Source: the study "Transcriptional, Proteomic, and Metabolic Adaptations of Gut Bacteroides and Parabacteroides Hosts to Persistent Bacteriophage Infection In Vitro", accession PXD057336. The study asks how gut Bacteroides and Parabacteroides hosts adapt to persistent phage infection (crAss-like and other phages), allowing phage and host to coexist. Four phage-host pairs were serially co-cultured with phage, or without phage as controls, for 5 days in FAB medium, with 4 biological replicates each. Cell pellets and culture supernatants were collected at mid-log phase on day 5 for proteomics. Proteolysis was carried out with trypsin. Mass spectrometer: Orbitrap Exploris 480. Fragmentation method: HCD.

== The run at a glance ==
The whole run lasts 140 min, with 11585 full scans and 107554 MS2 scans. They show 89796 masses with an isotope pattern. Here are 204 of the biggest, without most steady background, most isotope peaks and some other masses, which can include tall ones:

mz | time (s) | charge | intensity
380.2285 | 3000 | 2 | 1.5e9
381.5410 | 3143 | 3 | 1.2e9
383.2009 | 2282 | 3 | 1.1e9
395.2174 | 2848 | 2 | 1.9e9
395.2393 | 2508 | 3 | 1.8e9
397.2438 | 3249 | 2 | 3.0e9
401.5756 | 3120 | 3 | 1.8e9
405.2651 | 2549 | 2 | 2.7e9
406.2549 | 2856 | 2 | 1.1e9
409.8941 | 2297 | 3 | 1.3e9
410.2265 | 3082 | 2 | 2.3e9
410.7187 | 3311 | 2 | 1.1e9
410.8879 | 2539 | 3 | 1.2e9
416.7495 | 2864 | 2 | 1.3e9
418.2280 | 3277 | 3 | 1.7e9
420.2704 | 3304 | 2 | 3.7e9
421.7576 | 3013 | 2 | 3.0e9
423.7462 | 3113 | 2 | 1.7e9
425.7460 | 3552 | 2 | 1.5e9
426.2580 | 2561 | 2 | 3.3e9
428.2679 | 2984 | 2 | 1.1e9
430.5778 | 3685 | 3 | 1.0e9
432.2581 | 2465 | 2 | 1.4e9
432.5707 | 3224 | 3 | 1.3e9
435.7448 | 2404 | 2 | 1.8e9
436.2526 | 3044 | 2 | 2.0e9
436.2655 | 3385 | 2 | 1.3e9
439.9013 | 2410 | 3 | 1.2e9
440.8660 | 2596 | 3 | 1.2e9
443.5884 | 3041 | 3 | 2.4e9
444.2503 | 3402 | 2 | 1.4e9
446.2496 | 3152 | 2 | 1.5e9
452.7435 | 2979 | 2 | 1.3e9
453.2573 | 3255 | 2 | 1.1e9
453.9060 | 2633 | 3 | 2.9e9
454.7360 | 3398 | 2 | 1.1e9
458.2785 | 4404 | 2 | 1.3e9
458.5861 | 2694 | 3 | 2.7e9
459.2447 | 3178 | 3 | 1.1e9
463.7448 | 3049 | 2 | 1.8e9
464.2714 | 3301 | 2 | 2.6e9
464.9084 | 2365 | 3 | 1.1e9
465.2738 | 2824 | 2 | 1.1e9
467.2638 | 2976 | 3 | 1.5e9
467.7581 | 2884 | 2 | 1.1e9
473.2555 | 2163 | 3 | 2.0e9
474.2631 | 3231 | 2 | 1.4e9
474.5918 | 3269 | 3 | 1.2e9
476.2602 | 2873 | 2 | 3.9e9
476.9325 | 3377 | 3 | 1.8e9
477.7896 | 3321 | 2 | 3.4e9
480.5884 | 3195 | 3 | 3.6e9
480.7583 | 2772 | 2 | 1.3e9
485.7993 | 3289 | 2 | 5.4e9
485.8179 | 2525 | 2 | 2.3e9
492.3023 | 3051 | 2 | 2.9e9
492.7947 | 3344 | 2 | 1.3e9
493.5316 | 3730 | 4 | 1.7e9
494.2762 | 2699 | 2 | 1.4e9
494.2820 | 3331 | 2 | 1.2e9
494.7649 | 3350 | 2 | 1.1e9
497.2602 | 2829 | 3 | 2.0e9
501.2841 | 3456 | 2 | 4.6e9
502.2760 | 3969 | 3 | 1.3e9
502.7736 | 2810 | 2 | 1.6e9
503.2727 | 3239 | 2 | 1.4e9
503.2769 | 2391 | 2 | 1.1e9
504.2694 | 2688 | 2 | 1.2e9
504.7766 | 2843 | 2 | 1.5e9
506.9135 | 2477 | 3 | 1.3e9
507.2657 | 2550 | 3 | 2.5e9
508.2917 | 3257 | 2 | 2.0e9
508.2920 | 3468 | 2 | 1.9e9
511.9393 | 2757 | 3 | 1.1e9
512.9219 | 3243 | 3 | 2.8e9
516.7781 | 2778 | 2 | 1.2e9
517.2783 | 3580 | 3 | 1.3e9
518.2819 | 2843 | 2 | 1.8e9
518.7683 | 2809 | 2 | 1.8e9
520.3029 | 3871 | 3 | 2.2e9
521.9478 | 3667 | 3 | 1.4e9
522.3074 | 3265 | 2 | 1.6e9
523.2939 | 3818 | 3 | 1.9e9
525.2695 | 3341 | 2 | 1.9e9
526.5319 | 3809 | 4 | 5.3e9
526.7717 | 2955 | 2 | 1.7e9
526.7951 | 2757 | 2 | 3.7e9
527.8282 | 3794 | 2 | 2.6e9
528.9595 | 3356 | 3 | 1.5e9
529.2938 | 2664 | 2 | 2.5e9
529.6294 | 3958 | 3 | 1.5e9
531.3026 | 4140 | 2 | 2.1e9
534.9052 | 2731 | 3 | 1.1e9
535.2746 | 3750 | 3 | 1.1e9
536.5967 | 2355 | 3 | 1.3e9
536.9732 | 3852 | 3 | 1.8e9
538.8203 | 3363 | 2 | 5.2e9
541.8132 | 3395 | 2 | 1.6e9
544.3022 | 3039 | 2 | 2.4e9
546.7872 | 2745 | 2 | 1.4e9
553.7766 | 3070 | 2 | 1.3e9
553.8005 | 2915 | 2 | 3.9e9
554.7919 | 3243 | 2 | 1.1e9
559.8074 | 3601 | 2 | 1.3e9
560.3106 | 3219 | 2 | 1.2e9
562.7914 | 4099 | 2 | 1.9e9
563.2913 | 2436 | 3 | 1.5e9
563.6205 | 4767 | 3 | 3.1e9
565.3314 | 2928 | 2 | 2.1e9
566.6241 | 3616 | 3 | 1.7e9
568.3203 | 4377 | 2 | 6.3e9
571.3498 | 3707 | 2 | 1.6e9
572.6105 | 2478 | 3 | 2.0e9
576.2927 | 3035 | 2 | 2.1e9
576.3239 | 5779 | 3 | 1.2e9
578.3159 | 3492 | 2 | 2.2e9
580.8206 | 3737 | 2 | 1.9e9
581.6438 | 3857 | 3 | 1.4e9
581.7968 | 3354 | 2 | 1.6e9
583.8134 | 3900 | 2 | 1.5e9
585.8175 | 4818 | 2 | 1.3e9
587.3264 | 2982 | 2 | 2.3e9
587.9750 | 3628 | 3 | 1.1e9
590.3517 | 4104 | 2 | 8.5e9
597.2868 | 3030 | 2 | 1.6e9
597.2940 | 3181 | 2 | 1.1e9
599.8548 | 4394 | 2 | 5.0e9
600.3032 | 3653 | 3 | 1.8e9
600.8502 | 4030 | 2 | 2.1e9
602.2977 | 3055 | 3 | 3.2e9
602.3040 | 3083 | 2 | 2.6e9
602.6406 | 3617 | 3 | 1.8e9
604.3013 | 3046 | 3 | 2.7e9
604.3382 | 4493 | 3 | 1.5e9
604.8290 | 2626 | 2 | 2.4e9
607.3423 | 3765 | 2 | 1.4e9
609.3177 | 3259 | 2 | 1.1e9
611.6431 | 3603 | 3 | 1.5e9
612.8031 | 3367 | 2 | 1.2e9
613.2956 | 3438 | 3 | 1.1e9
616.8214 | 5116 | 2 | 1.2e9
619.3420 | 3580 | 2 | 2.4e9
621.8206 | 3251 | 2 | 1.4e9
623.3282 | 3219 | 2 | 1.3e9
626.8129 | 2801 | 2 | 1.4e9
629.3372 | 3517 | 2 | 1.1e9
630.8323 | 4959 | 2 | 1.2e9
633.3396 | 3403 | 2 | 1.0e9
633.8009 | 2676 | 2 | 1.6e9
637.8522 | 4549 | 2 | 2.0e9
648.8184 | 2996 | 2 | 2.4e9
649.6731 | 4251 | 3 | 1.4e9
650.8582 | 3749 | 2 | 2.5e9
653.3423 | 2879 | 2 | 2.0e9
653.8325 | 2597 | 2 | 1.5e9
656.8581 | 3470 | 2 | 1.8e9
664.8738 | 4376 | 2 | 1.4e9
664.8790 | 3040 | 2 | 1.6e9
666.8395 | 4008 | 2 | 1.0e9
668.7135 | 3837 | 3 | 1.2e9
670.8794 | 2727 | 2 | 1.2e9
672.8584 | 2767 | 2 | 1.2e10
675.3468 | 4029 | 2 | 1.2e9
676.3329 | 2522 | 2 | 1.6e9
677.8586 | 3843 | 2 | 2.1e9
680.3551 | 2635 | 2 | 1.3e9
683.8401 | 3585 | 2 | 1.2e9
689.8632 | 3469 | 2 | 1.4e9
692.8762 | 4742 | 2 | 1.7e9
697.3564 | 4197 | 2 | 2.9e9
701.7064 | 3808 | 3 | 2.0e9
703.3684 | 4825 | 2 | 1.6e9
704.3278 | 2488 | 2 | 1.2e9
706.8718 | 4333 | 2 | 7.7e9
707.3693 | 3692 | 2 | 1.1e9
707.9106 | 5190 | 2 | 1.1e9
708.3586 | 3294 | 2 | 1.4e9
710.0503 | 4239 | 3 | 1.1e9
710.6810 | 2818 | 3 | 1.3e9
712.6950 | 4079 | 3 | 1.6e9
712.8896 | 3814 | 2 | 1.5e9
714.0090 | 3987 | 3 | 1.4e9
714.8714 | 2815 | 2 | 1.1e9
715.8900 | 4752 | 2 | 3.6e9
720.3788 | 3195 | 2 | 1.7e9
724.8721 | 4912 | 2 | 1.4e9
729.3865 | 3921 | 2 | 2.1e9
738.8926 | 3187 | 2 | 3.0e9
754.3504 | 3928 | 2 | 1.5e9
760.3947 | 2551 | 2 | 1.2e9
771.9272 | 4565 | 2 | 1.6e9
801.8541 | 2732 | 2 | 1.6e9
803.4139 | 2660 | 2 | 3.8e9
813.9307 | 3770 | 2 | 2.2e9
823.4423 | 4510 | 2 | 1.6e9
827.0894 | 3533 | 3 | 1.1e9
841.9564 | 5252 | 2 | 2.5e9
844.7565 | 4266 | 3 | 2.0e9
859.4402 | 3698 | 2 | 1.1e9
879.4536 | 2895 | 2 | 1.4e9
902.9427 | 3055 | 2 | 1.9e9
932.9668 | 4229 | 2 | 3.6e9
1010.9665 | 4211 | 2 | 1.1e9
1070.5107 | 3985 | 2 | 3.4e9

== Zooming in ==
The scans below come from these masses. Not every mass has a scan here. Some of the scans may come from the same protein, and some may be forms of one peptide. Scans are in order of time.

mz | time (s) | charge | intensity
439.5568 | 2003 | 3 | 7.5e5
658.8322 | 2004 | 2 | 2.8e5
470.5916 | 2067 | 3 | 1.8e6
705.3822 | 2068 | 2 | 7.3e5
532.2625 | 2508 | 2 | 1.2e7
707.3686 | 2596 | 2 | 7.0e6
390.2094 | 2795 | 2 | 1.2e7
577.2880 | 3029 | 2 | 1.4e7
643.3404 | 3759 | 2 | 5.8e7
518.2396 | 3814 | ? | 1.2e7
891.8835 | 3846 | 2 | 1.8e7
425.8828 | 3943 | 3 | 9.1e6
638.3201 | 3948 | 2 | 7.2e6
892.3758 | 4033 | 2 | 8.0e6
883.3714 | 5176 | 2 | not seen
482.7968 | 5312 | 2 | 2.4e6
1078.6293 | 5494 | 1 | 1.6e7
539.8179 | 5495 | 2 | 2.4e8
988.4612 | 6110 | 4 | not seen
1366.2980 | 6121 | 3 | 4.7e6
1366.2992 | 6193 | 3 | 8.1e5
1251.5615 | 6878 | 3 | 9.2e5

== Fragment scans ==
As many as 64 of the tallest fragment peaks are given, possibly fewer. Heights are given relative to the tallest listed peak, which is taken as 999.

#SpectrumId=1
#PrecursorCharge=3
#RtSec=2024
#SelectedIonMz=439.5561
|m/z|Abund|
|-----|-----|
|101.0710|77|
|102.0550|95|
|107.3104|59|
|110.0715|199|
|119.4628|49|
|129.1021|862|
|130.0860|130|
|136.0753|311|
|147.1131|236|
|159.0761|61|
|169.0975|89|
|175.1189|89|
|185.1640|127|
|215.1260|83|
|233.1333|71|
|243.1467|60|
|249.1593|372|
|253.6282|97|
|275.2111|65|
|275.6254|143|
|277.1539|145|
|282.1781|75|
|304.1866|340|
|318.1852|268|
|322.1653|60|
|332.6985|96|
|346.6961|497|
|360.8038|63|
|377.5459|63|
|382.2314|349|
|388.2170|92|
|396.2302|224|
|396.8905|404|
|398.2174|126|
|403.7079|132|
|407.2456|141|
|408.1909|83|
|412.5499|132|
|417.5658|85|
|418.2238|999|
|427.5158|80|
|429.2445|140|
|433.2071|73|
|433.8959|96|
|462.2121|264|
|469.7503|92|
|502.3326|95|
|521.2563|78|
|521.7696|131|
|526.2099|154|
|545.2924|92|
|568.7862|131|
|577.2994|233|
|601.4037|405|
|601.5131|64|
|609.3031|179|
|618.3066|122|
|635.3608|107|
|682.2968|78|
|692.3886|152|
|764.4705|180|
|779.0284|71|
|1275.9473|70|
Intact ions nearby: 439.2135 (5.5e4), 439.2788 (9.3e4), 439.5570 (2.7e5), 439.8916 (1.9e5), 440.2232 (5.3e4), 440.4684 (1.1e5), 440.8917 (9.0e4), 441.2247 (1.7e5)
Peptide: VLREHGVM(ox)M(ox)GR
Probability: 0.99
Source protein: Carbamoyl phosphate synthase small chain (carA, A0AAQ0LQL0, Bacteroides intestinalis)
Identified fragments:
ion	m/z
precursor-CH4SO³⁺	418.2238
b6²⁺	346.6961
b5²⁺	318.1852
y4-CH4SO	462.2121
y10-CH4SO²⁺	577.2994
b7²⁺	396.2302
imm(H)	110.0715
y10²⁺	609.3031
y4	526.2099
b6	692.3886
a2	185.1640
y6-CH4SO	618.3066
b5	635.3608
imm(E)	102.0550
b8²⁺	469.7503
y1	175.1189
y6	682.2968

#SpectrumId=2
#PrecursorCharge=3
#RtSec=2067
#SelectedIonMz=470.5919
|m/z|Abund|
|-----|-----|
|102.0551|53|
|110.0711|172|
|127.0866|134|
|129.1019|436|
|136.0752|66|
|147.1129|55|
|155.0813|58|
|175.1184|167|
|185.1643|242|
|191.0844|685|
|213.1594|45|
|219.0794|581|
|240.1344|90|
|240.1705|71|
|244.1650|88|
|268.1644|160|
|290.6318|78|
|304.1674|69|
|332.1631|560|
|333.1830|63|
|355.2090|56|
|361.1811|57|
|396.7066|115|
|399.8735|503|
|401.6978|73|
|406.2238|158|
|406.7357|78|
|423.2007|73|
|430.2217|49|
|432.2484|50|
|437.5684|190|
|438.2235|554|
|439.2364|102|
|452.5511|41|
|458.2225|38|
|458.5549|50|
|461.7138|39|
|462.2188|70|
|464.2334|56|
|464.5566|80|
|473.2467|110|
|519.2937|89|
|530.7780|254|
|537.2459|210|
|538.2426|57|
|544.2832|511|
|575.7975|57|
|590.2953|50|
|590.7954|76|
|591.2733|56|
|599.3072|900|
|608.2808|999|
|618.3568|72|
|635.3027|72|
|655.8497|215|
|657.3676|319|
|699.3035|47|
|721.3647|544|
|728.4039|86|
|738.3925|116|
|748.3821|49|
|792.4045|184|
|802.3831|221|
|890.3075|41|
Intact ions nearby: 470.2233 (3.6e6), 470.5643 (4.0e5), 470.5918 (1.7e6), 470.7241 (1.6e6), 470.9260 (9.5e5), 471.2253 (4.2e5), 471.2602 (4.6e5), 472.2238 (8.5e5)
Peptide: VLHNRGDVSVASR
Probability: 0.99
Source protein: LacI family DNA-binding transcriptional regulator (DWX27_04950, A0AAQ0LPL9, Bacteroides intestinalis)
Identified fragments:
ion	m/z
y11²⁺	599.3072
y11³⁺	399.8735
y10²⁺	530.7780
a2	185.1643
y12²⁺	655.8497
y12³⁺	437.5684
b7	792.4045
imm(H)	110.0711
y1	175.1184
b7²⁺	396.7066
y5	519.2937
y11-NH3²⁺	590.7954
y6	618.3568
y3	333.1830
y11-H2O²⁺	590.2953
b2	213.1594
Likely co-fragmented peptide: M(ox)AIANTM(ox)R [z=2] - b2 219.0794, b3 332.1631, y3 423.2007, y4 537.2459, y5 608.2808, y6 721.3647

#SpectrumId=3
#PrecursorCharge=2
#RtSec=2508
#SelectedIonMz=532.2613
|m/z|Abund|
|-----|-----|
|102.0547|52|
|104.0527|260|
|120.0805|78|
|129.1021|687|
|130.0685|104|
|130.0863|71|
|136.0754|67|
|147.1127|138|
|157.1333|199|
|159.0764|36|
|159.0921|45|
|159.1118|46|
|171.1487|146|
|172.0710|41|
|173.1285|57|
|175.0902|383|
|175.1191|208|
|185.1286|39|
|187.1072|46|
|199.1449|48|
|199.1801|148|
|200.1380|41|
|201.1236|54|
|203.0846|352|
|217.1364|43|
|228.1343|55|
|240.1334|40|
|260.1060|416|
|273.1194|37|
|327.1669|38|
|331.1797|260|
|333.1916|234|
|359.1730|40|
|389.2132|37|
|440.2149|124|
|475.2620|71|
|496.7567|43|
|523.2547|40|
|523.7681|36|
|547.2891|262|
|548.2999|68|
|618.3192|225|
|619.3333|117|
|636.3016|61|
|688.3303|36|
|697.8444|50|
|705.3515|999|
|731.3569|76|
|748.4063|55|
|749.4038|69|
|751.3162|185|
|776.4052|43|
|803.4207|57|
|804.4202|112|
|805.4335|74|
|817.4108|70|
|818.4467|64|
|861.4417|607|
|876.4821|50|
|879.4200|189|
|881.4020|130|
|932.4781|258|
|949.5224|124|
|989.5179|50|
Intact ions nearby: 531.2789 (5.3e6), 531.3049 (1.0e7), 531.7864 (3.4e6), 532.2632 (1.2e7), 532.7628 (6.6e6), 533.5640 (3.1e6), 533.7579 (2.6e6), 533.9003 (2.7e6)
Peptide: MAGVSAGTVDR
Probability: 0.99
Source protein: LacI family DNA-binding transcriptional regulator (DWX27_04950, A0AAQ0LPL9, Bacteroides intestinalis)
Identified fragments:
ion	m/z
y7	705.3515
y9	861.4417
b3	260.1060
a2	175.0902
b2	203.0846
imm(M)	104.0527
a4	331.1797
y10	932.4781
y6	618.3192
y1	175.1191
y8	804.4202
int. TV-CO	173.1285
int. AGV	228.1343
int. TV	201.1236
int. VS	187.1072
int. VS-CO	159.1118
precursor-H2O²⁺	523.2547
b4	359.1730
y2-NH3	273.1194
y3	389.2132
y7-NH3	688.3303
int. SA	159.0764

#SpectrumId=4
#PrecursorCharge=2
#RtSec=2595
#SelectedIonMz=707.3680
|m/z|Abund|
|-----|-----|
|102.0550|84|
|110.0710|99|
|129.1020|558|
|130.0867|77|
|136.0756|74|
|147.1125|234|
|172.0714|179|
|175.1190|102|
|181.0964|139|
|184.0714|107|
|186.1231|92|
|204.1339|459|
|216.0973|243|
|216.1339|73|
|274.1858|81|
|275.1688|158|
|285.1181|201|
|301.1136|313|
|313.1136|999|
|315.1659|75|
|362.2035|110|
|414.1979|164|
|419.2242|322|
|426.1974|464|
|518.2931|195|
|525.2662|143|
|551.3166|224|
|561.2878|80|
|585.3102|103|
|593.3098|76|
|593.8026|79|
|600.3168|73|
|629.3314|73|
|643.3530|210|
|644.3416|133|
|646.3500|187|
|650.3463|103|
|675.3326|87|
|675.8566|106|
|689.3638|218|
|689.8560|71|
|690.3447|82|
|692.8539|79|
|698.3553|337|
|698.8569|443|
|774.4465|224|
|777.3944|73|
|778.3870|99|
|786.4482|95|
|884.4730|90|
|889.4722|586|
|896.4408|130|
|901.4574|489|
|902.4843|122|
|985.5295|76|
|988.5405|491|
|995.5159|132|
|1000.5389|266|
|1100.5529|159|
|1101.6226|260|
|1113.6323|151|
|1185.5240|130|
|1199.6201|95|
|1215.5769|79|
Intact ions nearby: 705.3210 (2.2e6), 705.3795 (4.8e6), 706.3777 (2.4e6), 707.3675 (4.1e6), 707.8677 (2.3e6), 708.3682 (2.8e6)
Peptide: NGELVDKQVGSAS(-h2o)K
Probability: 0.50
Close rivals: NGELVDKQVGS(-h2o)ASK - 0.30; NGELVD(-h2o)KQVGSASK - 0.05
Source protein: Thioredoxin (HMPREF2531_01256, A0A139LQU8, Bacteroides intestinalis)
Identified fragments under the best match:
ion	m/z
y1-H2O	129.1020
precursor-NH3²⁺	698.8569
b3	301.1136
y10	1000.5389
int. GSA	216.0973
y1	147.1125
int. GSAS(-h2o)	285.1181
b2	172.0714
b4	414.1979
y11	1113.6323
y13²⁺	650.3463
y8	786.4482
imm(E)	102.0550
y1-NH3	130.0867
int. VGSA	315.1659
y2	216.1339

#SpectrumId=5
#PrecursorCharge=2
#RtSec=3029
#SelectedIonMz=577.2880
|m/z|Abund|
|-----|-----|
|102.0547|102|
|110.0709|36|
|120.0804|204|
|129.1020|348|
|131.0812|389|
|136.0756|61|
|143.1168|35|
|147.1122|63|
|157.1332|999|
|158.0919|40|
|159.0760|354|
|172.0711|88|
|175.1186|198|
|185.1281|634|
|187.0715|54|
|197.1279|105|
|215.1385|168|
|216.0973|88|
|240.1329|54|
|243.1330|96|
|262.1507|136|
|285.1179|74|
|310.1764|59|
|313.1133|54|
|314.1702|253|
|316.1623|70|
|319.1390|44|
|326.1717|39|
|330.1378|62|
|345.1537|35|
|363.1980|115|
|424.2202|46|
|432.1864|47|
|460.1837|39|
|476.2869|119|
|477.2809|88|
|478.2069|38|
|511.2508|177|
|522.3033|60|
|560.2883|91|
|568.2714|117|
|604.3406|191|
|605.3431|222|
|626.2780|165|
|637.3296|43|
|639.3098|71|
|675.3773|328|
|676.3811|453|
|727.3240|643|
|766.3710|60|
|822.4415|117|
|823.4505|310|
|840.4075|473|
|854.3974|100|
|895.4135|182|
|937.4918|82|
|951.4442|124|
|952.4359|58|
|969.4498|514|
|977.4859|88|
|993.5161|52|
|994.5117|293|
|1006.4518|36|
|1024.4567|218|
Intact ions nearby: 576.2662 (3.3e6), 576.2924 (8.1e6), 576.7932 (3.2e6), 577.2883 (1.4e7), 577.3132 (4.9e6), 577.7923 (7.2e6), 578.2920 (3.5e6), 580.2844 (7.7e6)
Peptide: ALEITDSNYK
Probability: 0.99
Source protein: Thioredoxin (HMPREF2531_01256, A0A139LQU8, Bacteroides intestinalis)
Identified fragments:
ion	m/z
a2	157.1332
y6	727.3240
b2	185.1281
y8	969.4498
y7	840.4075
y1-H2O	129.1020
b3	314.1702
y4	511.2508
y5	626.2780
y8-H2O	951.4442
imm(E)	102.0547
y1	147.1122
imm(Y)	136.0756
y2	310.1764
y3	424.2202
Likely co-fragmented peptide: SAGNFAQLTSR [z=2] - b2 159.0760, y1 175.1186, b3 216.0973, y2 262.1507, b4 330.1378, y3 363.1980, y5 604.3406, y6 675.3773, y7 822.4415

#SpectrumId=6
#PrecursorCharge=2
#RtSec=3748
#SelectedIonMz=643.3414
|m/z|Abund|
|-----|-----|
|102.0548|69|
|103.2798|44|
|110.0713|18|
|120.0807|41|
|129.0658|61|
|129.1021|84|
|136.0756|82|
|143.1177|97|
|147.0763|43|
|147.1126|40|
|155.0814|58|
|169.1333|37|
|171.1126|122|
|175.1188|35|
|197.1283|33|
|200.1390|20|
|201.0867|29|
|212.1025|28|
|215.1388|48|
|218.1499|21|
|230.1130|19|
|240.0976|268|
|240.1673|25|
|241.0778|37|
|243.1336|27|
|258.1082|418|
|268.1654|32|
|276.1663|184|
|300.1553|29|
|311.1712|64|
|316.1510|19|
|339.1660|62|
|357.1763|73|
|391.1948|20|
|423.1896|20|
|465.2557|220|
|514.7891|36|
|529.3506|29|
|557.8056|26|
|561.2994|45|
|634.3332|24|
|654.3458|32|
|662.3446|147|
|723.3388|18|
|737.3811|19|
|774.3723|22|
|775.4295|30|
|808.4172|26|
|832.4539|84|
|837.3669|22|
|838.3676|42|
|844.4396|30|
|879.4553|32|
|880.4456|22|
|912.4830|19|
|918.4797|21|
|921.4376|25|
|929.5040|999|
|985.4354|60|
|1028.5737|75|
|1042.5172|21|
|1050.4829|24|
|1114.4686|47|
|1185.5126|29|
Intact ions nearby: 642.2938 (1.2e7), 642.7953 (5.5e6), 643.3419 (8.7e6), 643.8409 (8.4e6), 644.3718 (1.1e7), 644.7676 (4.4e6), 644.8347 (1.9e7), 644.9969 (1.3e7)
Peptide: EQVPGITGIDTR
Probability: 0.99
Source protein: Carbamoyl phosphate synthase small chain (carA, A0AAQ0LQL0, Bacteroides intestinalis)
Identified fragments:
ion	m/z
y9	929.5040
b2	258.1082
b2-H2O	240.0976
y9²⁺	465.2557
y2	276.1663
y6	662.3446
int. GI	171.1126
int. GI-CO	143.1177
y8	832.4539
y10	1028.5737
b3	357.1763
a1	102.0548
b3-H2O	339.1660
int. PG	155.0814
int. IT	215.1388
y5	561.2994
int. VP-CO	169.1333
y10²⁺	514.7891
y1	175.1188
int. VP	197.1283
int. PGI	268.1654
y7	775.4295
precursor-H2O²⁺	634.3332
y3	391.1948
a2	230.1130
y9-NH3	912.4830

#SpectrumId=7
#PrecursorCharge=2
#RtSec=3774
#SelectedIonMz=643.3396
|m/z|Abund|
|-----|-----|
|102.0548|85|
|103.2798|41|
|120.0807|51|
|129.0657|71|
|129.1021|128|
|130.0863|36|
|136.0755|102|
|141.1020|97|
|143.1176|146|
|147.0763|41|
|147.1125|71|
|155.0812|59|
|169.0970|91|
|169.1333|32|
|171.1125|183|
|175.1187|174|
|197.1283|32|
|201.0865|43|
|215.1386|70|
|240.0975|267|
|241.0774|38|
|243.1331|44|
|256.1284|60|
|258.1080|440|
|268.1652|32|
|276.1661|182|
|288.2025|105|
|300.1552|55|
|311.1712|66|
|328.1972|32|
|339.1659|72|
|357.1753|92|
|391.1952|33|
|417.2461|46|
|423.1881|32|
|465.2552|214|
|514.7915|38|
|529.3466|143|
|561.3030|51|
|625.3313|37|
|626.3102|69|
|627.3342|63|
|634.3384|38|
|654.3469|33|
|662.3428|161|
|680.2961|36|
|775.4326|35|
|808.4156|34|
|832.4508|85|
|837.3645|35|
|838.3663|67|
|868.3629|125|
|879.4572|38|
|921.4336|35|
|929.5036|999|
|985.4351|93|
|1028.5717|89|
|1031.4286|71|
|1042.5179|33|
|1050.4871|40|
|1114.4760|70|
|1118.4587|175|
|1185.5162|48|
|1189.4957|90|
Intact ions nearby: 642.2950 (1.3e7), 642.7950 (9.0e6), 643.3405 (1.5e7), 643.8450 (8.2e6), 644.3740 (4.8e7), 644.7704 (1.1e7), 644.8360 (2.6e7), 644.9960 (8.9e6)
Same precursor as scan 6 and at about the same time. Recurring here: scan 6's y5, y6, y7, y8, y9, y9²⁺, y10 and y10²⁺.
Peptide: EQVPGITGIDTR
Probability: 0.99
Source protein: Carbamoyl phosphate synthase small chain (carA, A0AAQ0LQL0, Bacteroides intestinalis)
Identified fragments:
ion	m/z
y9	929.5036
b2	258.1080
b2-H2O	240.0975
y9²⁺	465.2552
int. GI	171.1125
y2	276.1661
y1	175.1187
y6	662.3428
int. GI-CO	143.1176
b3	357.1753
y10	1028.5717
y8	832.4508
a1	102.0548
b3-H2O	339.1659
int. IT	215.1386
int. PG	155.0812
y5	561.3030
precursor-H2O²⁺	634.3384
y10²⁺	514.7915
y7	775.4326
y3	391.1952
int. PGI	268.1652
int. VP-CO	169.1333
int. VP	197.1283

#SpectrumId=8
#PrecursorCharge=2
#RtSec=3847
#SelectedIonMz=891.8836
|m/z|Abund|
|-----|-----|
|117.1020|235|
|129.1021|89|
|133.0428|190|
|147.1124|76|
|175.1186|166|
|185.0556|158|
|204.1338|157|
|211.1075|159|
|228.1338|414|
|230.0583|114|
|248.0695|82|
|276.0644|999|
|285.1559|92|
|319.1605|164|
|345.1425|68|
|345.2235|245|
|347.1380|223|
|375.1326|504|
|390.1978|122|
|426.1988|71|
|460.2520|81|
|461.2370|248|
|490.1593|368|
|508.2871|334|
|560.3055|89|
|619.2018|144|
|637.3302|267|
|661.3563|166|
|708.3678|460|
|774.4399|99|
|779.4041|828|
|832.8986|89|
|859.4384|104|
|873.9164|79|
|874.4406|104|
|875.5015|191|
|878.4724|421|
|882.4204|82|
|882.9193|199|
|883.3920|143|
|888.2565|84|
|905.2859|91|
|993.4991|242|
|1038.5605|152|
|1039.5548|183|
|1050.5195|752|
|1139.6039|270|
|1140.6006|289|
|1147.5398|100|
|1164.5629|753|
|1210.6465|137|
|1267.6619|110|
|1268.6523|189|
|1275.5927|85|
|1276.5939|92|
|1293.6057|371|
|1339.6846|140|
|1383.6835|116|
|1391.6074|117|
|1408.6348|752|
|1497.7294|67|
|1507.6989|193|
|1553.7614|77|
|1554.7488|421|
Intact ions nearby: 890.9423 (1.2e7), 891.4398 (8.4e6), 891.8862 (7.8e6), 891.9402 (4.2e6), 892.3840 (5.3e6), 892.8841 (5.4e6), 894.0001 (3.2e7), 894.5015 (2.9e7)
Peptide: C(cam)DVDENGDVAAEYGIR
Probability: 0.99
Source protein: Thioredoxin (HMPREF2531_01256, A0A139LQU8, Bacteroides intestinalis)
Identified fragments:
ion	m/z
b2	276.0644
y7	779.4041
y11	1164.5629
y10	1050.5195
y13	1408.6348
b3	375.1326
y6	708.3678
y8	878.4724
y12	1293.6057
b4	490.1593
y4	508.2871
y5	637.3302
y3	345.2235
y9	993.4991
a3	347.1380
y14	1507.6989
a1	133.0428
y1	175.1186
b5	619.2018
y13-NH3	1391.6074
y11-NH3	1147.5398
y12-H2O isotope	1276.5939
b8	905.2859
y12-H2O	1275.5927
a2	248.0695

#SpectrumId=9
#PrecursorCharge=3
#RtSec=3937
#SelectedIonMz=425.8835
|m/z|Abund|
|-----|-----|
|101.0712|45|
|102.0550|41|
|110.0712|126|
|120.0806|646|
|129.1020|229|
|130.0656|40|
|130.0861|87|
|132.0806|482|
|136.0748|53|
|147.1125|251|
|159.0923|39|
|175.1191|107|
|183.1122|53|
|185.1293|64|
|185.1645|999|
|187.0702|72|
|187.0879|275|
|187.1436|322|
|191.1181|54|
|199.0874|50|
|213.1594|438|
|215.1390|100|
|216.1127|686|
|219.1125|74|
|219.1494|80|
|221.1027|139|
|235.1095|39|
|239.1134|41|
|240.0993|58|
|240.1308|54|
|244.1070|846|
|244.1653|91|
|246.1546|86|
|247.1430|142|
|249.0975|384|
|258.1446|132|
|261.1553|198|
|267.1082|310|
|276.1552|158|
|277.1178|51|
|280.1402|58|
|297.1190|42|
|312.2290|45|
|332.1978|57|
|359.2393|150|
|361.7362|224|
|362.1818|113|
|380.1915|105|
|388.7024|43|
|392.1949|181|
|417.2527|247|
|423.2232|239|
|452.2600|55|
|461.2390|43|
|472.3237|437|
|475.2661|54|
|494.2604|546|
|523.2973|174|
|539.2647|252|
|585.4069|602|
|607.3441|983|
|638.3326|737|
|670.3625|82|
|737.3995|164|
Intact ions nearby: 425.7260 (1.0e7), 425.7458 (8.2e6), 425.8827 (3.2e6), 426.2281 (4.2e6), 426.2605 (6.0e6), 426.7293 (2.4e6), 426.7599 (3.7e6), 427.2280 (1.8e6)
Peptide: TLEDFFAAHPK
Probability: 0.90
Source protein: LacI family DNA-binding transcriptional regulator (DWX27_04950, A0AAQ0LPL9, Bacteroides intestinalis)
Identified fragments:
ion	m/z
imm(F)	120.0806
a2	187.1436
y1	147.1125
y1-H2O	129.1020
y5	523.2973
imm(H)	110.0712
b2	215.1390
y2	244.1653
y1-NH3	130.0861
y6	670.3625
y4	452.2600
y3²⁺	191.1181
imm(E)	102.0550
Likely co-fragmented peptide: LVVFMNK [z=2] - b2 213.1594, y2 261.1553, b3 312.2290, y3 392.1949, y4 539.2647, y5 638.3326, y6 737.3995

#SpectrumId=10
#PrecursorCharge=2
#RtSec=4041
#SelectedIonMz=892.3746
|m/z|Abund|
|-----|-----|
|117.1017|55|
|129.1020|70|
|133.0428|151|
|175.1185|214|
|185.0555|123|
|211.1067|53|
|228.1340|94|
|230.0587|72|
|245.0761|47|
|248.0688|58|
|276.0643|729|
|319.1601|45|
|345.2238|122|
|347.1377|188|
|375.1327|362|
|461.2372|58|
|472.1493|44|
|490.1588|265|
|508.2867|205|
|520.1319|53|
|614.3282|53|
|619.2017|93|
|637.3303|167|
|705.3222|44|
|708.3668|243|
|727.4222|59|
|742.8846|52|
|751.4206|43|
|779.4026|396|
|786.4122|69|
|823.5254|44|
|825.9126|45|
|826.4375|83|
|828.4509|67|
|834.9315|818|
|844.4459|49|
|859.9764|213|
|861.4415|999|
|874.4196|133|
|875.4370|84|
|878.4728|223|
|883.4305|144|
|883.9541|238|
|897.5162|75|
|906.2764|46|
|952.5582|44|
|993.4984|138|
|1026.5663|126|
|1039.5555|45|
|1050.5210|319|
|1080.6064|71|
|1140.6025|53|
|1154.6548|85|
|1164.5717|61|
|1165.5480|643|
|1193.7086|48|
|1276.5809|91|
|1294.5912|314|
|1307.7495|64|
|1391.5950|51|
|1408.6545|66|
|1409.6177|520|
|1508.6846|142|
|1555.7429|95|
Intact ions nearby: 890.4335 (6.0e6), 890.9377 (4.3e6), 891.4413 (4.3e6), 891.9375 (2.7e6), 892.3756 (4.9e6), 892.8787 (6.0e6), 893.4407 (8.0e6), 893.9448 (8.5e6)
Compared with scan 8, this peptide measures about 0.98 Da heavier. Recurring here: that scan's y3, y4, y5, y6, y7, y8, y9 and y10. Moved by the same mass: scan 8's b8 to 906.2764, y11 to 1165.5480, y12 to 1294.5912, y13 to 1409.6177, y14 to 1508.6846.
Peptide: C(cam)DVDEN(deam)GDVAAEYGIR
Probability: 0.99
Source protein: Thioredoxin (HMPREF2531_01256, A0A139LQU8, Bacteroides intestinalis)
Identified fragments:
ion	m/z
y8-NH3	861.4415
b2	276.0643
y11	1165.5480
y13	1409.6177
y7	779.4026
b3	375.1327
y10	1050.5210
y12	1294.5912
b4	490.1588
y6	708.3668
y8	878.4728
y1	175.1185
y4	508.2867
a3	347.1377
y5	637.3303
a1	133.0428
y14	1508.6846
y9	993.4984
y3	345.2238
b5	619.2017
y12-H2O	1276.5809
a2	248.0688
y13-H2O	1391.5950
int. DE	245.0761
b8	906.2764
b4-H2O	472.1493

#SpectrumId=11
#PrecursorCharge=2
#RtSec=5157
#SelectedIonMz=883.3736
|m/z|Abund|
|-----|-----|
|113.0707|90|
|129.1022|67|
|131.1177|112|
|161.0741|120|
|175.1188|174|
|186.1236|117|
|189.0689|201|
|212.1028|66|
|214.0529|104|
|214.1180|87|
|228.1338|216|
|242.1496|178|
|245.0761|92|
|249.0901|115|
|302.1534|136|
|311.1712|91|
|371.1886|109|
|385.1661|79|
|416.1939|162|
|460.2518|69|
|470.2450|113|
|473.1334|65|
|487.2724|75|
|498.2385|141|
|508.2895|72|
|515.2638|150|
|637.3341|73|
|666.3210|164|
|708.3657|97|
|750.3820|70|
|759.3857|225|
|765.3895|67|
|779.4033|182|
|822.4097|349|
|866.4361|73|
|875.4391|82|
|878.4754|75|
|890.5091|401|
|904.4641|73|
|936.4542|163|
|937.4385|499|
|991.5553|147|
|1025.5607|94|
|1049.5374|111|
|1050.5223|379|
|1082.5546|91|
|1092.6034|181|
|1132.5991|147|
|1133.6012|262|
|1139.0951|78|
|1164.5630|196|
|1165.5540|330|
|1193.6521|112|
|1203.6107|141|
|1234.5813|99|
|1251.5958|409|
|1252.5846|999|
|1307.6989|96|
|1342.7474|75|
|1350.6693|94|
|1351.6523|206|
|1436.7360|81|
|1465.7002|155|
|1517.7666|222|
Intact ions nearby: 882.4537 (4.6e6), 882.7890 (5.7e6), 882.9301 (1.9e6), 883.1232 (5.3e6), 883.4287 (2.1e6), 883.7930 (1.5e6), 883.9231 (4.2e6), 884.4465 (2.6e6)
Peptide: C(pyrocam)DVDENGDVAAEYGIR
Probability: 0.35
Source protein: Thioredoxin (HMPREF2531_01256, A0A139LQU8, Bacteroides intestinalis), if the peptide is right
Identified fragments:
ion	m/z
y10	1050.5223
y11	1164.5630
y7	779.4033
y1	175.1188
y6	708.3657
y8	878.4754
y5	637.3341
y4	508.2895
b4	473.1334

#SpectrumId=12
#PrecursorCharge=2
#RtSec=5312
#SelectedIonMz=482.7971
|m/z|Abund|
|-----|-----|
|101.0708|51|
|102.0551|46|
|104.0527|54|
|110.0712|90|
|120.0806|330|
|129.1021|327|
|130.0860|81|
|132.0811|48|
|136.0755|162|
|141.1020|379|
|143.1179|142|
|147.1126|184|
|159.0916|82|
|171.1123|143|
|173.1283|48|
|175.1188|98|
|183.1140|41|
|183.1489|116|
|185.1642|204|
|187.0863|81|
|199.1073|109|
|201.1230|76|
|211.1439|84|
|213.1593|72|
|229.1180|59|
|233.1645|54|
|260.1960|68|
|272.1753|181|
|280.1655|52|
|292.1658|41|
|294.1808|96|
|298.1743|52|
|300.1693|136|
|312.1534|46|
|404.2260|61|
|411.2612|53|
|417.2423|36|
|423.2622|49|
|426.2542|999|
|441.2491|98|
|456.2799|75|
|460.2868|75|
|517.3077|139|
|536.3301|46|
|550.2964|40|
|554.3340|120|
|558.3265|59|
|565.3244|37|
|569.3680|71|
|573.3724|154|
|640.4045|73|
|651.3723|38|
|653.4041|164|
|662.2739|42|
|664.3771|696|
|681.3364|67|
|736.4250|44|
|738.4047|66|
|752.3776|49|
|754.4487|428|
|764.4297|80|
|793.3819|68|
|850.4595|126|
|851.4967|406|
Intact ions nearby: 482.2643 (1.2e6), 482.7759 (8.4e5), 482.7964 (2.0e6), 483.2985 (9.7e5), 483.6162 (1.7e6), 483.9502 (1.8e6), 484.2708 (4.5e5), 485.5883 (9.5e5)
Peptide: IPTVLFFK
Probability: 0.99
Source protein: Thioredoxin (HMPREF2531_01256, A0A139LQU8, Bacteroides intestinalis)
Identified fragments:
ion	m/z
y7²⁺	426.2542
y6	754.4487
y7	851.4967
imm(F)	120.0806
y1-H2O	129.1021
y1	147.1126
y5	653.4041
y4	554.3340
a2	183.1489
y3	441.2491
y2	294.1808
b2	211.1439
y1-NH3	130.0860
int. PTVLF	558.3265
b4	411.2612
int. PTV	298.1743
int. PTV-H2O	280.1655

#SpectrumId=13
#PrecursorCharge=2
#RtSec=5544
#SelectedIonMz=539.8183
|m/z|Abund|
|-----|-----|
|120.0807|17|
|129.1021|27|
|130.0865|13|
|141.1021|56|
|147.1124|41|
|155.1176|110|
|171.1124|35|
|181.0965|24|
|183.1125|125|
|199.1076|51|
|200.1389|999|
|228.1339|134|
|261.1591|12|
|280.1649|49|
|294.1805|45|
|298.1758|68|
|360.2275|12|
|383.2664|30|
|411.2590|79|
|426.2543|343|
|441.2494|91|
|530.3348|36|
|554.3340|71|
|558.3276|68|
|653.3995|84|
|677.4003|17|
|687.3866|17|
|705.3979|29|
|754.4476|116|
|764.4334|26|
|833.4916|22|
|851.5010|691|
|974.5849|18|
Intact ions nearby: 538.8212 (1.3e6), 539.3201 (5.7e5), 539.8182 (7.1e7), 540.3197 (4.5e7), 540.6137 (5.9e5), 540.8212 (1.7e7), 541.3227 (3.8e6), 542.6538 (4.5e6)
Against scan 12, the neutral mass is about 114.04 Da heavier. The peaks in common include that scan's y1, y2, y3, y4, y5, y6, y7 and y7²⁺.
Peptide: NIPTVLFFK
Probability: 0.99
Source protein: Thioredoxin (HMPREF2531_01256, A0A139LQU8, Bacteroides intestinalis)
Identified fragments:
ion	m/z
a2	200.1389
y7	851.5010
y7²⁺	426.2543
b2	228.1339
y6	754.4476
y3	441.2494
y5	653.3995
int. IPTV	411.2590
y4	554.3340
int. PTV	298.1758
int. PTVLF	558.3276
int. PT	199.1076
int. PTV-H2O	280.1649
y2	294.1805
y1	147.1124
int. PT-CO	171.1124
int. PTVLFF	705.3979
y1-H2O	129.1021
int. PT-H2O	181.0965
y7-H2O	833.4916
imm(F)	120.0807
y1-NH3	130.0865
int. LF	261.1591
int. VLF	360.2275

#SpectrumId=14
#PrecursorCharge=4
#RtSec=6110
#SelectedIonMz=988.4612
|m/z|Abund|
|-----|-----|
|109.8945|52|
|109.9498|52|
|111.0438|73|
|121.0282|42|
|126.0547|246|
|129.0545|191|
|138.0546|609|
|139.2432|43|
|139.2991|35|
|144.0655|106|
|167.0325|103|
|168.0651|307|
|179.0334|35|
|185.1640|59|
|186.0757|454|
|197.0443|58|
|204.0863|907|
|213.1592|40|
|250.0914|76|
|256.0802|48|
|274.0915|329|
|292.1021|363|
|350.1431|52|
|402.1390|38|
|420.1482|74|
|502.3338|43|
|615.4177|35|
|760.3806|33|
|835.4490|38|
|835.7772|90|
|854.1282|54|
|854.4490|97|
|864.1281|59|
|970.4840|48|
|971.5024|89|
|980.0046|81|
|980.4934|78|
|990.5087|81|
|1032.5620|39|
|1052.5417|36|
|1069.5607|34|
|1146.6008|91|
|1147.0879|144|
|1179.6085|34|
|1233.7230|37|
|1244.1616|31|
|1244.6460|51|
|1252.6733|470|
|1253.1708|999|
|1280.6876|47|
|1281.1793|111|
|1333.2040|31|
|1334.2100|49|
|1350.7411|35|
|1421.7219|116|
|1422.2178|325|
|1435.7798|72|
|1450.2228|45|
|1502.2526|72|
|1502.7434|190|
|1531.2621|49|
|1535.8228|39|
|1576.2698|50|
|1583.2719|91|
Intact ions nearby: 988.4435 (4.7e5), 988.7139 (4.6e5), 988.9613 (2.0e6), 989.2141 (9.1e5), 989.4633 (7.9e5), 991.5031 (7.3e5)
Peptide: no peptide assigned

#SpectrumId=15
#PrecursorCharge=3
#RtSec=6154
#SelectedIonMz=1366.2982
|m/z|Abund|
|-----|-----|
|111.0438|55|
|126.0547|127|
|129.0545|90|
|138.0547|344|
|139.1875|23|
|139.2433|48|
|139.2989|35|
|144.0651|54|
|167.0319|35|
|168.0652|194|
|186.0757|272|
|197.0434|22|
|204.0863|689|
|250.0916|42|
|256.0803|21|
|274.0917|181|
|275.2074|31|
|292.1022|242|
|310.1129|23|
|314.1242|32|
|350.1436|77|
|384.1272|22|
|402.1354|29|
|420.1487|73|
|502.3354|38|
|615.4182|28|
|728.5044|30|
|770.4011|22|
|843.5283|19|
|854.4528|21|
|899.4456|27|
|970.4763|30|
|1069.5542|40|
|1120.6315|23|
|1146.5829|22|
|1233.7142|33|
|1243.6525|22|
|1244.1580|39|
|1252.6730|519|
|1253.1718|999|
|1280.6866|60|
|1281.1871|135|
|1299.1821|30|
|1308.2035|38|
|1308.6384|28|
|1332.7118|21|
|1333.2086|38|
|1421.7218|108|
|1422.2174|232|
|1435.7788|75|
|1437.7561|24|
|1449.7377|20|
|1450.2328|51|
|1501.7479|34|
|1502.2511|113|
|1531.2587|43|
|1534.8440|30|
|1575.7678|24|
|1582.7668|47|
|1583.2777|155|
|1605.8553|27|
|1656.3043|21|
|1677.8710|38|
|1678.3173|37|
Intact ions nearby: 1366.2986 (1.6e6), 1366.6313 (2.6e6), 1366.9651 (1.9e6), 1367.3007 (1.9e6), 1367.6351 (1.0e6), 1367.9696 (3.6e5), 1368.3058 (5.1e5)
Peptide: none found

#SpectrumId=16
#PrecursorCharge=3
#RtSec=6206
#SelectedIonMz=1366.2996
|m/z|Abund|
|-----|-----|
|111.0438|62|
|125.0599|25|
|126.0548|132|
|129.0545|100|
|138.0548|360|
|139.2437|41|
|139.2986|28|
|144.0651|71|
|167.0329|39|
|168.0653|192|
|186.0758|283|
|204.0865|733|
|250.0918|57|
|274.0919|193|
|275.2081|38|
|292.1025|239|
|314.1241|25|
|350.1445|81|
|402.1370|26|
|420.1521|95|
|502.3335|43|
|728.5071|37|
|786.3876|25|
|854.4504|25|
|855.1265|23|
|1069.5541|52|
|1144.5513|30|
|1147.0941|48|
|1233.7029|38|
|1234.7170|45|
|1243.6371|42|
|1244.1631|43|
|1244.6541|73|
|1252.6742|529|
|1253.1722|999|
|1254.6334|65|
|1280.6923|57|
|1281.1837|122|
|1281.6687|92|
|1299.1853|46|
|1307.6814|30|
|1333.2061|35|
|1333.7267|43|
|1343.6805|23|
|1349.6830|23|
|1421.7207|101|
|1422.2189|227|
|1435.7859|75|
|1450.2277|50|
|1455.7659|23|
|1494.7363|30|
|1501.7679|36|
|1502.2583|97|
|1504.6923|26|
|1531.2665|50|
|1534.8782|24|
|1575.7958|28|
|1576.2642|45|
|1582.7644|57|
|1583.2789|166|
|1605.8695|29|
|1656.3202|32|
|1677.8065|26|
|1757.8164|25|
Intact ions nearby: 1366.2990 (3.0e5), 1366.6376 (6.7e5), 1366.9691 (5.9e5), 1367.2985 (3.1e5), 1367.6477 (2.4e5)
Peptide: LVNDSLQEAVSDLNYDIIQVKK carrying about 1591 Da of N-glycan of unsettled composition, taking the precursor as the M+2 isotope peak
Probability: 0.90
Source protein: Copper resistance protein NlpE (DW712_02645, A0A414LLV1, Bacteroides intestinalis)
Identified fragments:
ion	m/z
Y0²⁺ isotope	1253.1722
HexNAc	204.0865
Y0²⁺	1252.6742
HexNAc fragment	138.0548
HexNAc-H2O	186.0758
HexNAc-2H2O	168.0653
y12	1435.7859
HexNAc fragment	144.0651
b10	1069.5541
y10 isotope	1234.7170
y4	502.3335
y10	1233.7029
y2	275.2081
y6	728.5071
y14	1605.8695
y13	1534.8782
Y2²⁺	1455.7659

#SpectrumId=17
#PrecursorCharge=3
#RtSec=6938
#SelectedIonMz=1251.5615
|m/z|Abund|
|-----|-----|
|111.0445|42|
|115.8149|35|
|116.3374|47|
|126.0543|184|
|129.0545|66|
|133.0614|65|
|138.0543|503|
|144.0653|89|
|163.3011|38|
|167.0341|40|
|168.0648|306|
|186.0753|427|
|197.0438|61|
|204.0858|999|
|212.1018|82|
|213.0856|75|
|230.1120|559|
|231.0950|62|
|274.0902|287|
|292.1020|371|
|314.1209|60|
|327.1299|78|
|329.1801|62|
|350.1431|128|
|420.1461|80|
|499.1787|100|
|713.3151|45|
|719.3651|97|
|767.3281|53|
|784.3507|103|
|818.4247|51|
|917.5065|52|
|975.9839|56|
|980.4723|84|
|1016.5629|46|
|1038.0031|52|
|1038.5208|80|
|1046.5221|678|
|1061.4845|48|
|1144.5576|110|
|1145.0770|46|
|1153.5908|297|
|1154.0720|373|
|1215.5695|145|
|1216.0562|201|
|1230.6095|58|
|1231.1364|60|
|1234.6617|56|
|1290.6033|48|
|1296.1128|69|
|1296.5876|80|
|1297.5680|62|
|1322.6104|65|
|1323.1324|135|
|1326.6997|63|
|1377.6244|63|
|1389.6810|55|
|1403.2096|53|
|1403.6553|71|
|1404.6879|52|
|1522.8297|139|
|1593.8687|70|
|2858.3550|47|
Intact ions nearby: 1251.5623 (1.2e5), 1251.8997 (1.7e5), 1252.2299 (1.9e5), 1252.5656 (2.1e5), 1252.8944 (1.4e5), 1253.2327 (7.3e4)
Peptide: LTPNDGDAPVYFVVVNDTTLR carrying about 1444 Da of N-glycan of unsettled composition, taking the precursor as the M+2 isotope peak
Probability: 0.90
Source protein: Copper resistance protein NlpE (DW712_02645, A0A414LLV1, Bacteroides intestinalis)
Identified fragments:
ion	m/z
HexNAc	204.0858
y19²⁺	1046.5221
HexNAc fragment	138.0543
HexNAc-H2O	186.0753
HexNAc-2H2O	168.0648
Y0²⁺	1153.5908
y13	1522.8297
b8	784.3507
int. PNDGD	499.1787
y6	719.3651
HexNAc fragment	144.0653
b10	980.4723
int. PN	212.1018
int. PND	327.1299
y14	1593.8687
y11	1326.6997
b13	1389.6810
b8-NH3	767.3281
y19-NH3²⁺	1038.0031
y8	917.5065
b12	1290.6033
Y2+Fuc	2858.3550
y9	1016.5629
b7	713.3151

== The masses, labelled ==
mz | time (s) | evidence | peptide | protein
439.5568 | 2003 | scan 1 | VLREHGVM(ox)M(ox)GR | carA
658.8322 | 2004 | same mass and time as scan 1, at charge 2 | VLREHGVM(ox)M(ox)GR | carA
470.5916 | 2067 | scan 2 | VLHNRGDVSVASR | LacI family DNA-binding transcriptional regulator (A0AAQ0LPL9)
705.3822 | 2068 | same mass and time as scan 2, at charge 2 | VLHNRGDVSVASR | LacI family DNA-binding transcriptional regulator (A0AAQ0LPL9)
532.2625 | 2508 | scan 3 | MAGVSAGTVDR | LacI family DNA-binding transcriptional regulator (A0AAQ0LPL9)
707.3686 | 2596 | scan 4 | NGELVDKQVGSAS(-h2o)K (site uncertain) | Thioredoxin (A0A139LQU8)
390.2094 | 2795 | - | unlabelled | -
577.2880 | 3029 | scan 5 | ALEITDSNYK | Thioredoxin (A0A139LQU8)
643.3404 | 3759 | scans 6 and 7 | EQVPGITGIDTR | carA
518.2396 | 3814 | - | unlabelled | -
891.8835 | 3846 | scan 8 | C(cam)DVDENGDVAAEYGIR | Thioredoxin (A0A139LQU8)
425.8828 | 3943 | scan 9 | TLEDFFAAHPK | LacI family DNA-binding transcriptional regulator (A0AAQ0LPL9)
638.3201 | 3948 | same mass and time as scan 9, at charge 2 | TLEDFFAAHPK | LacI family DNA-binding transcriptional regulator (A0AAQ0LPL9)
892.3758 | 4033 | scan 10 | C(cam)DVDEN(deam)GDVAAEYGIR | Thioredoxin (A0A139LQU8)
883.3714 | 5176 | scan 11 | C(pyrocam)DVDENGDVAAEYGIR (only a guess) | Thioredoxin (A0A139LQU8), if the peptide is right
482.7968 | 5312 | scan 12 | IPTVLFFK | Thioredoxin (A0A139LQU8)
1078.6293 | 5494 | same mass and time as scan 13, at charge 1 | NIPTVLFFK | Thioredoxin (A0A139LQU8)
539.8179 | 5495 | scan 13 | NIPTVLFFK | Thioredoxin (A0A139LQU8)
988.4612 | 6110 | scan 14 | unlabelled | -
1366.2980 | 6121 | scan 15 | unlabelled | -
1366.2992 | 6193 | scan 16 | LVNDSLQEAVSDLNYDIIQVKK, glycosylated (about 1591 Da of glycan, composition uncertain), taking the precursor as the M+2 isotope peak | Copper resistance protein NlpE (A0A414LLV1)
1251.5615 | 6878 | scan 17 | LTPNDGDAPVYFVVVNDTTLR with an N-glycan of about 1444 Da, composition not settled, taking the precursor as the M+2 isotope peak | Copper resistance protein NlpE (A0A414LLV1)

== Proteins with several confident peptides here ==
- Scans 1, 6 and 7: 2 peptides of Carbamoyl phosphate synthase small chain (carA, A0AAQ0LQL0, Bacteroides intestinalis). These scans cover residues 113-124 and 129-139 of its 386 residues.
- Scans 2, 3 and 9: 3 peptides of LacI family DNA-binding transcriptional regulator (DWX27_04950, A0AAQ0LPL9, Bacteroides intestinalis). These scans cover residues 14-37 and 245-255 of its 353 residues.
- Scans 4, 5, 8, 10, 12 and 13: 5 peptides of Thioredoxin (HMPREF2531_01256, A0A139LQU8, Bacteroides intestinalis). These scans cover residues 2-11 and 55-93 of its 105 residues. Scan 11 may belong here too.
- Scans 16 and 17: 2 peptides of Copper resistance protein NlpE (DW712_02645, A0A414LLV1, Bacteroides intestinalis). These scans cover residues 117-159 of its 159 residues.